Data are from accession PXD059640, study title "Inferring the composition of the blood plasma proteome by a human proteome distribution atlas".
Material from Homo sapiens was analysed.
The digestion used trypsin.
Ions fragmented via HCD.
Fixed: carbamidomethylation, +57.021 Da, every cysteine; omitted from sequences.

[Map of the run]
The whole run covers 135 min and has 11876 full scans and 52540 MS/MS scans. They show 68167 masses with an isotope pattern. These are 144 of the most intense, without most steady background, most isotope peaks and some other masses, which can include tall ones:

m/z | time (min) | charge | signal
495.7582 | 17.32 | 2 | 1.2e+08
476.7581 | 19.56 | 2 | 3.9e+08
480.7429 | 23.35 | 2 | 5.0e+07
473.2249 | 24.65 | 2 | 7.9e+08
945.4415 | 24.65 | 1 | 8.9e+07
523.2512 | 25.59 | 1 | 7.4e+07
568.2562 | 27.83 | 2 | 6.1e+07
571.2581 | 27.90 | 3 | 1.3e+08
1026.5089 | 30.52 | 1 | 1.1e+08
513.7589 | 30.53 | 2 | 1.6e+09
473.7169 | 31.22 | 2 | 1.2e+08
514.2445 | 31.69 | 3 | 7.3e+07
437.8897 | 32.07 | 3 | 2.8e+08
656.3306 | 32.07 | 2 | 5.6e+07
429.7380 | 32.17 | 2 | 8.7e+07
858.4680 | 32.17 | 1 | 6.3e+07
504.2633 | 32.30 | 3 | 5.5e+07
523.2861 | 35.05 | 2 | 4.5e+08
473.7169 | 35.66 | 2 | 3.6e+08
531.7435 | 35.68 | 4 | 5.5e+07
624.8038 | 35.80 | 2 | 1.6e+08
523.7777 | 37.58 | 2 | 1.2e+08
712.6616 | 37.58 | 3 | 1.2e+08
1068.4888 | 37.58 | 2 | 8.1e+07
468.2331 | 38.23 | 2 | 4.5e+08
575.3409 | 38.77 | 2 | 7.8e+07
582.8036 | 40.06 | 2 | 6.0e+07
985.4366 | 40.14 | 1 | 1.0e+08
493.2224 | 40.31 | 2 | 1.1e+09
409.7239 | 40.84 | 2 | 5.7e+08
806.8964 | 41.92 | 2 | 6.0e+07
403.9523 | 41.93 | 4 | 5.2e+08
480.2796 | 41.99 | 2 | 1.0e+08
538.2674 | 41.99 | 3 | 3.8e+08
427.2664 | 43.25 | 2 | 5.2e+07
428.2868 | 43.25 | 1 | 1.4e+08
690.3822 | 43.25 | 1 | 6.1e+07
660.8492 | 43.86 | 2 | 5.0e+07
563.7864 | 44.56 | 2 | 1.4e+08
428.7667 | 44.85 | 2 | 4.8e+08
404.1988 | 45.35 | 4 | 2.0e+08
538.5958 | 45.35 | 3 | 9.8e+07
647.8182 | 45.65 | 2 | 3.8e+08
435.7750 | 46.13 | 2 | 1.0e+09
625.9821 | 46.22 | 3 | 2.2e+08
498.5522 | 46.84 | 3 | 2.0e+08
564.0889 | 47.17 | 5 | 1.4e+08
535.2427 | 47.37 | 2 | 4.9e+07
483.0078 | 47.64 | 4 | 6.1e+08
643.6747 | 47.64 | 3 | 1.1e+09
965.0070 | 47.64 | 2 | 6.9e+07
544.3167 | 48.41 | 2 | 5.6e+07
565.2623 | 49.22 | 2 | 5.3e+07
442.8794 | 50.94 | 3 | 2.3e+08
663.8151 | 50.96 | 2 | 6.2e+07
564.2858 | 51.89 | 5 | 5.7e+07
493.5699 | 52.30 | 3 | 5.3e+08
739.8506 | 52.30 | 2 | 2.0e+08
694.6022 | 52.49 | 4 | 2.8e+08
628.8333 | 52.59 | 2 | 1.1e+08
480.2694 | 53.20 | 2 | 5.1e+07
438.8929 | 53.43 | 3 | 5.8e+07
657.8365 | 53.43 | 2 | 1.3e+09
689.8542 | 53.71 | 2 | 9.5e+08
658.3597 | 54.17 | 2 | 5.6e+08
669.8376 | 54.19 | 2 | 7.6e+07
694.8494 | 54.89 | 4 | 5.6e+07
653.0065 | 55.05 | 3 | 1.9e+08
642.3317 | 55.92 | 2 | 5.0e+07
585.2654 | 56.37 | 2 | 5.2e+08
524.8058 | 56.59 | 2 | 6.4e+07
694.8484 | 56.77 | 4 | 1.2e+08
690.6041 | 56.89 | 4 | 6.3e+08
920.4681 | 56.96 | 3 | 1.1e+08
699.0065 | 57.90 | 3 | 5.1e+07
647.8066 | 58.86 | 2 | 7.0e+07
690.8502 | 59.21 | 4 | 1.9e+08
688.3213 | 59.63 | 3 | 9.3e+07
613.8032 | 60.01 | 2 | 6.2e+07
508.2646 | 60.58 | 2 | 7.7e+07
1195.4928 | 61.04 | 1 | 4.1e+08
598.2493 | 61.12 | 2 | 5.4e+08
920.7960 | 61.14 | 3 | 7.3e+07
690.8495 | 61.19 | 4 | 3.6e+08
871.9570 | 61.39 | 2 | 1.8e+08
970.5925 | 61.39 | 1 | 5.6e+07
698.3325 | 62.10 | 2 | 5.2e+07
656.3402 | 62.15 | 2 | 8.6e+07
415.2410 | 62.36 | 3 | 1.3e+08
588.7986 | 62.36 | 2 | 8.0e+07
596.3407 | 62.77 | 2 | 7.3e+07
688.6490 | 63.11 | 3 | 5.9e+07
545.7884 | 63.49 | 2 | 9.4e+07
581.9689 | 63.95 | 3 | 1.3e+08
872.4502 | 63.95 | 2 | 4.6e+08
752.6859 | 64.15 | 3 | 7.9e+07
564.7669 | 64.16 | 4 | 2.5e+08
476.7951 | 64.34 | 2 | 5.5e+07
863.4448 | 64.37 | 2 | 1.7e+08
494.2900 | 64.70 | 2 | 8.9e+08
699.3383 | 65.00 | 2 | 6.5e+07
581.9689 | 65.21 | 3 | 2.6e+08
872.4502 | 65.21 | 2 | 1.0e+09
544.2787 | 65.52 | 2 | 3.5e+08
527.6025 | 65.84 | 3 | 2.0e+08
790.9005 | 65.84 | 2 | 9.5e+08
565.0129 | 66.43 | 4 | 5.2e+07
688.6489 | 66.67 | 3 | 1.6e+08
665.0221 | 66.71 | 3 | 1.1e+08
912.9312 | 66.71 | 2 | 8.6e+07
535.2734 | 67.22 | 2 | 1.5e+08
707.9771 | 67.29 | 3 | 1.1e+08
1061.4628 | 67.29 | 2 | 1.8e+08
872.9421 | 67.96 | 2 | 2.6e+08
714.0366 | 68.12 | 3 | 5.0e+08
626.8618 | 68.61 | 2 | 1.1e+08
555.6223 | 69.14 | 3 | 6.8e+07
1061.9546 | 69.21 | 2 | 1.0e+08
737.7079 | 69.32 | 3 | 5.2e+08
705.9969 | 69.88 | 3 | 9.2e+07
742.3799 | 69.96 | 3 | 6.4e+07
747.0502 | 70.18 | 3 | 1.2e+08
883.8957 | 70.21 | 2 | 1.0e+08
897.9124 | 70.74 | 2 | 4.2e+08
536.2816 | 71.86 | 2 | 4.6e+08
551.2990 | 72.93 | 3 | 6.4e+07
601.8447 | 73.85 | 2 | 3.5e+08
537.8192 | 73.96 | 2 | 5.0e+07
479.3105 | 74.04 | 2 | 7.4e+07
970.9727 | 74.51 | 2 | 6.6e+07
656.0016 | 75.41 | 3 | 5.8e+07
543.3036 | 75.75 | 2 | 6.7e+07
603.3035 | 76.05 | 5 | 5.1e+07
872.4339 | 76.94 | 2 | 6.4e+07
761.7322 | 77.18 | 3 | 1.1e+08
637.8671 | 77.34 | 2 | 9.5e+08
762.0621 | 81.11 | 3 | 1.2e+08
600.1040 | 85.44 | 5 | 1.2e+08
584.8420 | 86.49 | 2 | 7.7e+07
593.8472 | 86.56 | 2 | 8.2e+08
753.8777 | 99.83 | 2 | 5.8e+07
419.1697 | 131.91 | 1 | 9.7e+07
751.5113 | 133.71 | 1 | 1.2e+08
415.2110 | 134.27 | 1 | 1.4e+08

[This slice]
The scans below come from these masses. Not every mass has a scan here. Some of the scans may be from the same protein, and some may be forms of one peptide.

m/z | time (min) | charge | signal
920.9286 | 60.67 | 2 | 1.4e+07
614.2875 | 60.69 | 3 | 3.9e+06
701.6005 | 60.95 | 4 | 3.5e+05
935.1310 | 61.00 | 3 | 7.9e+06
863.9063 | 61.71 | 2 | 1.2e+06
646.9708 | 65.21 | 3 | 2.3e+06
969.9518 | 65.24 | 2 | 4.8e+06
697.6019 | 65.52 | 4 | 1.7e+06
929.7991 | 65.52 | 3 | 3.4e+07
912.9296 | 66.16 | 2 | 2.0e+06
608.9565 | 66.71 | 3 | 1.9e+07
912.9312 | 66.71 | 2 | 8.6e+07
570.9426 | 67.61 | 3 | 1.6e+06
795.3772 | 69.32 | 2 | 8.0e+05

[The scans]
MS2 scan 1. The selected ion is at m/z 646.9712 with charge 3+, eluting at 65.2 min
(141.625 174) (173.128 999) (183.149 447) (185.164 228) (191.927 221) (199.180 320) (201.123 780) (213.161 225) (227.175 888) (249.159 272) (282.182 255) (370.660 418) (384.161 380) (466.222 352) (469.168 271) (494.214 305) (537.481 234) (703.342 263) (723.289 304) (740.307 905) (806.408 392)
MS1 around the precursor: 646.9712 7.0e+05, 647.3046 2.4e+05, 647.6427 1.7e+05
What each peak is: 384.16: y3 +HNN, 740.31: y6 +PMQ, 370.66: y6++, 201.12: b2 +SL, 494.21: y4-H2O, 723.29: y6-NH3, 173.13: a2, 199.18: internal LL-CO, 227.18: internal LL
Suggested sequence: SLLSNVEGDNAVPMQHNN
Estimated confidence: 60%
Could also be: n/a

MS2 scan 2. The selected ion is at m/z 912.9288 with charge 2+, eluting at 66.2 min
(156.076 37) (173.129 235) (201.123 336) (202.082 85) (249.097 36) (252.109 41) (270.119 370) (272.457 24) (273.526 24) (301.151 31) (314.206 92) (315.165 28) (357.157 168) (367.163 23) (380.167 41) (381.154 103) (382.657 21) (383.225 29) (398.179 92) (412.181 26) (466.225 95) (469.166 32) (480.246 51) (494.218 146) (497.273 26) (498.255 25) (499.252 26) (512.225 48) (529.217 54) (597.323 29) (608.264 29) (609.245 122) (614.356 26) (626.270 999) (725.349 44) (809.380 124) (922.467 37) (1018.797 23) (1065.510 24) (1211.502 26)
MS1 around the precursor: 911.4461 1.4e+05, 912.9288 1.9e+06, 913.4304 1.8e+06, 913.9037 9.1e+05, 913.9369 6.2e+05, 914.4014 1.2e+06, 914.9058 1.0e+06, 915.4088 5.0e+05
What each peak is: 270.12: y2 +HN, 398.18: y3 +Q, 529.22: y4 +M, 626.27: y5 +P, 725.35: y6 +V, 1211.50: y11, 201.12: b2 +SL, 314.21: b3 +L, 614.36: b6 +SNV, 252.11: y2-H2O, 380.17: y3-H2O, 381.15: y3-NH3, 609.25: y5-NH3, 383.23: b4-H2O, 497.27: b5-H2O, 498.26: b5-NH3, 597.32: b6-NH3, 173.13: a2, 202.08: internal SN, 301.15: internal SNV, 315.17: internal LSN, 357.16: internal PMQ, 494.22: internal PMQH
Suggested sequence: SLLSNVEGDNAVPMQHN
Estimated confidence: 99%
Could also be: n/a

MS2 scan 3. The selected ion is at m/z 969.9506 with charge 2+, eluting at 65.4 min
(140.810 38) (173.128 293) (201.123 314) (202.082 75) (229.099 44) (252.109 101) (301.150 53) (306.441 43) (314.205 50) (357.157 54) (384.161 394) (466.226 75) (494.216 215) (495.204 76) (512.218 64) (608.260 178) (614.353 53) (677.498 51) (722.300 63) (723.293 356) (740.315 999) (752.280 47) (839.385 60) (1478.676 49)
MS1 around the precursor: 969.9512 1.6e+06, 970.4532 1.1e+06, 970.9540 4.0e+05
Relative to scan 2, the neutral mass is about 114.04 Da heavier. Shared peaks include that scan's b2, b3 and b6. Moved by the same mass: that scan's y2 to 384.16 (y3 here), y3 to 512.22 (y4 here), y5 to 740.32 (y6 here), y6 to 839.39 (y7 here).
What each peak is: 384.16: y3 +HNN, 512.22: y4 +Q, 740.32: y6 +PM, 839.39: y7 +V, 201.12: b2 +SL, 314.21: b3 +L, 614.35: b6 +SNV, 495.20: y4-NH3, 723.29: y6-NH3, 173.13: a2, 202.08: internal SN, 229.10: internal PM, 252.11: internal HN, 301.15: internal SNV, 357.16: internal PMQ, 494.22: internal PMQH, 608.26: internal PMQHN
Suggested sequence: SLLSNVEGDNAVPMQHNN
Estimated confidence: 90%
Could also be: n/a

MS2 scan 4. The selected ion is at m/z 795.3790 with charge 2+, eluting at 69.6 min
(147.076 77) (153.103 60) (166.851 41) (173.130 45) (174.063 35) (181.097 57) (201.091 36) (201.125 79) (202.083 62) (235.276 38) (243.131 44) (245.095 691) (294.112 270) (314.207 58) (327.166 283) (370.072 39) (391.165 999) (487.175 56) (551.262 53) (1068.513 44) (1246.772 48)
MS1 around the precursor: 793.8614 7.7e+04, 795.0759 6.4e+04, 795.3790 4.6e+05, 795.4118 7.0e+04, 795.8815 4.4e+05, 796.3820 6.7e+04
Relative to scan 2, the neutral mass is about 235.10 Da lighter. Recurring here: scan 2's b2 and b3. Shifted by that mass: scan 2's y4 to 294.11 (y2 here), y5 to 391.17 (y3 here).
What each peak is: 147.08: y1 +Q, 294.11: y2 +M[Oxidation], 391.17: y3 +P, 201.13: b2 +SL, 314.21: b3 +L, 327.17: y3-CH4SO, 173.13: a2, 202.08: internal SN, 245.10: internal PM[Oxidation]
Suggested sequence: SLLSNVEGDNAVPM[Oxidation]Q
Estimated confidence: 75%
Could also be: n/a

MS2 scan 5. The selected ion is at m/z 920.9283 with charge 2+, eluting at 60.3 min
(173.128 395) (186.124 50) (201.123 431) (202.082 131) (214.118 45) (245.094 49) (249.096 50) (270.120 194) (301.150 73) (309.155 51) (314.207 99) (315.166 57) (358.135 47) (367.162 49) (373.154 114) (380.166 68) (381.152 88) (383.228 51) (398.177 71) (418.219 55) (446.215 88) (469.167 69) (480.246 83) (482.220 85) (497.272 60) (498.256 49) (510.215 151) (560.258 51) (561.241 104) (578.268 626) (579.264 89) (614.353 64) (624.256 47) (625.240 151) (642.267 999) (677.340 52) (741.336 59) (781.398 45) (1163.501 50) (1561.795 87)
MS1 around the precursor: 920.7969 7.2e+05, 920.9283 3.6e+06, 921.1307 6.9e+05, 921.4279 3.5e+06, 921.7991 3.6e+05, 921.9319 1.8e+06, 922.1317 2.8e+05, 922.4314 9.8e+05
Relative to scan 2, the neutral mass is about 16.00 Da heavier. Recurring here: that scan's b2, b3, b6, y2 and y3. Moved by the same mass: scan 2's y5 to 642.27, y6 to 741.34.
What each peak is: 270.12: y2 +HN, 398.18: y3 +Q, 642.27: y5 +PM[Oxidation], 741.34: y6 +V, 201.12: b2 +SL, 314.21: b3 +L, 614.35: b6 +SNV, 380.17: y3-H2O, 381.15: y3-NH3, 578.27: y5-CH4SO, 625.24: y5-NH3, 677.34: y6-CH4SO, 1163.50: y11-CH4SO, 383.23: b4-H2O, 497.27: b5-H2O, 498.26: b5-NH3, 173.13: a2, 186.12: internal NV-CO, 202.08: internal SN, 214.12: internal NV, 245.09: internal PM[Oxidation], 301.15: internal SNV, 315.17: internal LSN, 358.14: internal GDNA, 373.15: internal PM[Oxidation]Q, 510.22: internal PM[Oxidation]QH
Suggested sequence: SLLSNVEGDNAVPM[Oxidation]QHN
Estimated confidence: 90%
Could also be: n/a

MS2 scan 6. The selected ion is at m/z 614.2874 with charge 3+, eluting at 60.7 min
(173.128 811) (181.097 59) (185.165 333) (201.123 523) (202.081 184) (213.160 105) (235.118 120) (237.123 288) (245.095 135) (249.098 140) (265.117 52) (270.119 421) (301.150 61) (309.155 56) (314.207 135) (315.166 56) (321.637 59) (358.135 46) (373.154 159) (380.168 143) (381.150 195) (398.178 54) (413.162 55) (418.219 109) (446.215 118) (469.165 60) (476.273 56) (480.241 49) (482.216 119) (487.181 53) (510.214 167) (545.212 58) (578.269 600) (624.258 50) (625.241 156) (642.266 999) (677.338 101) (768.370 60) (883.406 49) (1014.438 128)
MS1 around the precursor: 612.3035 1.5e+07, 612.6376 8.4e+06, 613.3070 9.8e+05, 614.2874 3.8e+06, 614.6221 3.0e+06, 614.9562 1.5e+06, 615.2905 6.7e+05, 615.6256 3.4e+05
Same neutral mass as scan 5, in a different charge state and at about the same time. Shared peaks include scan 5's b2, b3, y2, y3 and y5.
What each peak is: 270.12: y2 +HN, 398.18: y3 +Q, 545.21: y4 +M[Oxidation], 642.27: y5 +P, 321.64: y5++, 201.12: b2 +SL, 314.21: b3 +L, 380.17: y3-H2O, 381.15: y3-NH3, 578.27: y5-CH4SO, 625.24: y5-NH3, 677.34: y6-CH4SO, 173.13: a2, 202.08: internal SN, 245.10: internal PM[Oxidation], 301.15: internal SNV, 315.17: internal LSN, 358.14: internal GDNA, 373.15: internal PM[Oxidation]Q, 413.16: internal M[Oxidation]QH, 510.21: internal PM[Oxidation]QH
Suggested sequence: SLLSNVEGDNAVPM[Oxidation]QHN
Estimated confidence: 90%
Could also be: n/a

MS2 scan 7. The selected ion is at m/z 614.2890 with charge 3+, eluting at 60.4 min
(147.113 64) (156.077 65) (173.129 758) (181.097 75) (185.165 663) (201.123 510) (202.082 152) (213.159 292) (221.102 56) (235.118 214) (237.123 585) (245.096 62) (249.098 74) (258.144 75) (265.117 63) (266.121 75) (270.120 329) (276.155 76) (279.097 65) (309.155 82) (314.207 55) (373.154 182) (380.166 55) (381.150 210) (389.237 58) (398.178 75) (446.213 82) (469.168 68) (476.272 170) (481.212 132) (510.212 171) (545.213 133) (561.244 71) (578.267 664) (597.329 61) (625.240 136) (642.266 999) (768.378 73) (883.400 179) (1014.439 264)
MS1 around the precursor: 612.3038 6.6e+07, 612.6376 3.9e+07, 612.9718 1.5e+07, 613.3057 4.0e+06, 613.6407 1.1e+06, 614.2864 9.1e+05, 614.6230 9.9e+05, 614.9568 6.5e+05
Same neutral mass as scan 5, at another charge and at about the same time. The peaks in common include scan 5's b2, b3, y2, y3 and y5.
What each peak is: 270.12: y2 +HN, 398.18: y3 +Q, 545.21: y4 +M[Oxidation], 642.27: y5 +P, 201.12: b2 +SL, 314.21: b3 +L, 380.17: y3-H2O, 381.15: y3-NH3, 481.21: y4-CH4SO, 578.27: y5-CH4SO, 625.24: y5-NH3, 597.33: b6-NH3, 173.13: a2, 373.15: internal PM[Oxidation]Q, 510.21: internal PM[Oxidation]QH
Suggested sequence: SLLSNVEGDNAVPM[Oxidation]QHN
Estimated confidence: 90%
Could also be: n/a

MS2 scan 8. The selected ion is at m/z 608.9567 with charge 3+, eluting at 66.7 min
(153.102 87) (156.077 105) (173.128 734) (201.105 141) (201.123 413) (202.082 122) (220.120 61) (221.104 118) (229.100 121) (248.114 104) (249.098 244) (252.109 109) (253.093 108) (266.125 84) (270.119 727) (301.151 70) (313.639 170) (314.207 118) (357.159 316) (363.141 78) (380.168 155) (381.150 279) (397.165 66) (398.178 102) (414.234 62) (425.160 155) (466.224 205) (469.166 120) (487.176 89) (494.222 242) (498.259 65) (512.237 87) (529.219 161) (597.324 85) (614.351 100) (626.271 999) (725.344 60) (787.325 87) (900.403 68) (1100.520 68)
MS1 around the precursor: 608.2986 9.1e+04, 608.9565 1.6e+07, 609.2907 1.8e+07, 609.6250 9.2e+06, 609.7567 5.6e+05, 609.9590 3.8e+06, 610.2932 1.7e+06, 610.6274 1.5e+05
Same neutral mass as scan 2, at another charge. The peaks in common include that scan's b2, b3, b6, y2, y3, y4, y5 and y6.
What each peak is: 270.12: y2 +HN, 398.18: y3 +Q, 529.22: y4 +M, 626.27: y5 +P, 313.64: y5++, 725.34: y6 +V, 201.12: b2 +SL, 314.21: b3 +L, 614.35: b6 +SNV, 1100.52: b11, 252.11: y2-H2O, 253.09: y2-NH3, 380.17: y3-H2O, 381.15: y3-NH3, 498.26: b5-NH3, 597.32: b6-NH3, 173.13: a2, 201.11: internal PM-CO, 202.08: internal SN, 229.10: internal PM, 266.13: internal QH, 301.15: internal SNV, 357.16: internal PMQ, 397.17: internal MQH, 414.23: internal LSNV, 494.22: internal PMQH
Suggested sequence: SLLSNVEGDNAVPMQHN
Estimated confidence: 99%
Could also be: n/a

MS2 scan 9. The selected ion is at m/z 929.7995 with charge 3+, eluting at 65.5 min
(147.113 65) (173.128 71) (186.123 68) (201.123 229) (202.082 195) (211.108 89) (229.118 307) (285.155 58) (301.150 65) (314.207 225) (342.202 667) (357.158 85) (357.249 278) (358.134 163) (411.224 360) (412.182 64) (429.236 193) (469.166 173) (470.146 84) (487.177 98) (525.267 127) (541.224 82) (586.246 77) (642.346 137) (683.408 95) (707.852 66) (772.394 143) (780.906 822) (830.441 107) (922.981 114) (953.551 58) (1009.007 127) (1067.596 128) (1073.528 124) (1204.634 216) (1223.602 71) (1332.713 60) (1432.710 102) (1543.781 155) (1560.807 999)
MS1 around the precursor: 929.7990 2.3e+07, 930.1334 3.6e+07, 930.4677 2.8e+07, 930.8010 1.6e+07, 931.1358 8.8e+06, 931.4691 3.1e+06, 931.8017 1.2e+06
What each peak is: 147.11: y1 +K, 357.25: y3 +PL, 683.41: y6 +PTQ, 953.55: y8 +NR, 1067.60: y9 +N, 1332.71: y11 +QH, 1560.81: y13 +PM, 780.91: y13++, 830.44: y14++ +V, 922.98: y16++ +NA, 1009.01: y18++ +GD, 1073.53: y19++ +E, 1223.60: y22++ +SNV, 229.12: b2 +[Formyl]-SL, 342.20: b3 +L, 429.24: b4 +S, 642.35: b6 +NV, 1543.78: y13-NH3, 772.39: y13-NH3++, 211.11: b2-H2O, 411.22: b4-H2O, 525.27: b5-H2O, 201.12: a2, 314.21: a3, 202.08: internal SN, 285.16: internal NAV, 301.15: internal SNV, 357.16: internal PMQ, 358.13: internal GDNA
Suggested sequence: [Formyl]-SLLSNVEGDNAVPMQHNNRPTQPLK
Estimated confidence: 90%
Could also be: n/a

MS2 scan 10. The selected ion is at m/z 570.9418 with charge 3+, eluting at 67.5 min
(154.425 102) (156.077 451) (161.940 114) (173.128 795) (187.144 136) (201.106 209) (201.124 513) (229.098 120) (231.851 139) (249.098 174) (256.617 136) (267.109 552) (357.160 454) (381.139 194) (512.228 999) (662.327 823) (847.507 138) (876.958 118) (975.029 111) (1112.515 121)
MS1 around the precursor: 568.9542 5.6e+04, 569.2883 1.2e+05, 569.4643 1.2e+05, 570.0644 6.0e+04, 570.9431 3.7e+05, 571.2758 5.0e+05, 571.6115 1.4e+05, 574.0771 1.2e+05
Compared with scan 2, this peptide measures about 114.04 Da lighter. Recurring here: that scan's b2. Moved by the same mass: scan 2's y2 to 156.08 (y1 here), y5 to 512.23 (y4 here).
What each peak is: 156.08: y1 +H, 512.23: y4 +PMQ, 256.62: y4++, 201.12: b2 +SL, 267.11: y2-NH3, 173.13: a2, 201.11: internal PM-CO, 229.10: internal PM, 357.16: internal PMQ
Suggested sequence: SLLSNVEGDNAVPMQH
Estimated confidence: 60%
Could also be: n/a

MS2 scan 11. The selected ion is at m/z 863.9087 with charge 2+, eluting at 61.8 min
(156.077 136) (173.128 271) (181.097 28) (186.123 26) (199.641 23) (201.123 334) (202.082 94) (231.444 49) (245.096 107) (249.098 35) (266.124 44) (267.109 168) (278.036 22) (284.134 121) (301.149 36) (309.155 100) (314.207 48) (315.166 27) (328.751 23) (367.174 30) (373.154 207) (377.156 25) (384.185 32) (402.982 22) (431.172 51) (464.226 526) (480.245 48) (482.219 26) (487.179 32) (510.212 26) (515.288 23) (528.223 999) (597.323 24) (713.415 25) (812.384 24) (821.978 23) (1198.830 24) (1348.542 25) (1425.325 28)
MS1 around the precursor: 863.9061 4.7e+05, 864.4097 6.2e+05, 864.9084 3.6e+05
Compared with scan 6, this peptide measures about 114.04 Da lighter. Shared peaks include that scan's b2 and b3. Shifted by that mass: that scan's y2 to 156.08 (y1 here), y3 to 284.13 (y2 here), y4 to 431.17 (y3 here), y5 to 528.22 (y4 here).
What each peak is: 156.08: y1 +H, 284.13: y2 +Q, 431.17: y3 +M[Oxidation], 528.22: y4 +P, 201.12: b2 +SL, 314.21: b3 +L, 515.29: b5 +SN, 266.12: y2-H2O, 267.11: y2-NH3, 367.17: y3-CH4SO, 464.23: y4-CH4SO, 510.21: y4-H2O, 597.32: b6-NH3, 173.13: a2, 202.08: internal SN, 245.10: internal PM[Oxidation], 301.15: internal SNV, 315.17: internal LSN, 373.15: internal PM[Oxidation]Q
Suggested sequence: SLLSNVEGDNAVPM[Oxidation]QH
Estimated confidence: 99%
Could also be: n/a

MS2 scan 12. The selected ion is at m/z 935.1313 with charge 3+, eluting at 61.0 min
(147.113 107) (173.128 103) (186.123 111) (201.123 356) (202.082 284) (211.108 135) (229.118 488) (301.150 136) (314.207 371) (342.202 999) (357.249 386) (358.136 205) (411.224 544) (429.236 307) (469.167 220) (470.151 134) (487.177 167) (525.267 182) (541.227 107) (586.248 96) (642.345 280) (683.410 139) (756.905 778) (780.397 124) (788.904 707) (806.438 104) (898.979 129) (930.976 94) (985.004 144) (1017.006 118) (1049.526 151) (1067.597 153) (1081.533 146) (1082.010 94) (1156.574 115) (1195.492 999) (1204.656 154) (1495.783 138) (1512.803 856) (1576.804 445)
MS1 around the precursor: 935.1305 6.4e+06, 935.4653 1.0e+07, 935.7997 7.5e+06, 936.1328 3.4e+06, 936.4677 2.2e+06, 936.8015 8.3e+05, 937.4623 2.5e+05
Relative to scan 9, this peptide measures about 16.00 Da heavier. Shared peaks include scan 9's b2, b3, b4, b6, y1, y3, y6 and y9. Moved by the same mass, divided by the ion's charge: scan 9's y13 to 1576.80, y13++ to 788.90, y16++ to 930.98, y18++ to 1017.01, y19++ to 1081.53.
What each peak is: 147.11: y1 +K, 357.25: y3 +PL, 683.41: y6 +PTQ, 1067.60: y9 +NNR, 1204.66: y10 +H, 1576.80: y13 +PM[Oxidation]Q, 788.90: y13++, 930.98: y16++ +NAV, 1017.01: y18++ +GD, 1081.53: y19++ +E, 229.12: b2 +[Formyl]-SL, 342.20: b3 +L, 429.24: b4 +S, 642.35: b6 +NV, 1512.80: y13-CH4SO, 756.91: y13-CH4SO++, 780.40: y13-NH3++, 898.98: y16-CH4SO++, 985.00: y18-CH4SO++, 1049.53: y19-CH4SO++, 211.11: b2-H2O, 411.22: b4-H2O, 525.27: b5-H2O, 201.12: a2, 314.21: a3, 202.08: internal SN, 301.15: internal SNV, 358.14: internal GDNA
Suggested sequence: [Formyl]-SLLSNVEGDNAVPM[Oxidation]QHNNRPTQPLK
Estimated confidence: 90%
Could also be: n/a

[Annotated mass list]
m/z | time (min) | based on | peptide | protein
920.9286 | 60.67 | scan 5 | SLLSNVEGDNAVPM[Oxidation]QHN | CA1
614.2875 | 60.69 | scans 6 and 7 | SLLSNVEGDNAVPM[Oxidation]QHN | CA1
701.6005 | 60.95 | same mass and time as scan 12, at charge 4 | [Formyl]-SLLSNVEGDNAVPM[Oxidation]QHNNRPTQPLK | CA1
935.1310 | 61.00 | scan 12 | [Formyl]-SLLSNVEGDNAVPM[Oxidation]QHNNRPTQPLK | CA1
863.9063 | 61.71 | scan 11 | SLLSNVEGDNAVPM[Oxidation]QH | CA1
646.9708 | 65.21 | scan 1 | SLLSNVEGDNAVPMQHNN (uncertain) | CA1, if the peptide is right
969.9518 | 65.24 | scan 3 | SLLSNVEGDNAVPMQHNN | CA1
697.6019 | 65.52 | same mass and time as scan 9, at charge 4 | [Formyl]-SLLSNVEGDNAVPMQHNNRPTQPLK | CA1
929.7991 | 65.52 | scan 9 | [Formyl]-SLLSNVEGDNAVPMQHNNRPTQPLK | CA1
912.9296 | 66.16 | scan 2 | SLLSNVEGDNAVPMQHN | CA1
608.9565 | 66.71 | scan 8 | SLLSNVEGDNAVPMQHN | CA1
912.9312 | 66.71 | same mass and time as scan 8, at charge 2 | SLLSNVEGDNAVPMQHN | CA1
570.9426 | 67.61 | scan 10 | SLLSNVEGDNAVPMQH (uncertain) | CA1, if the peptide is right
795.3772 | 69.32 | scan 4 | SLLSNVEGDNAVPM[Oxidation]Q (uncertain) | CA1, if the peptide is right

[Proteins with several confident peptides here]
- Scans 2, 3, 5, 6, 7, 8, 9, 11 and 12: 4 peptides of Carbonic anhydrase 1 (CA1, P00915). These scans cover residues 229-253 of its 261 residues. Scans 1, 4 and 10 may belong here too.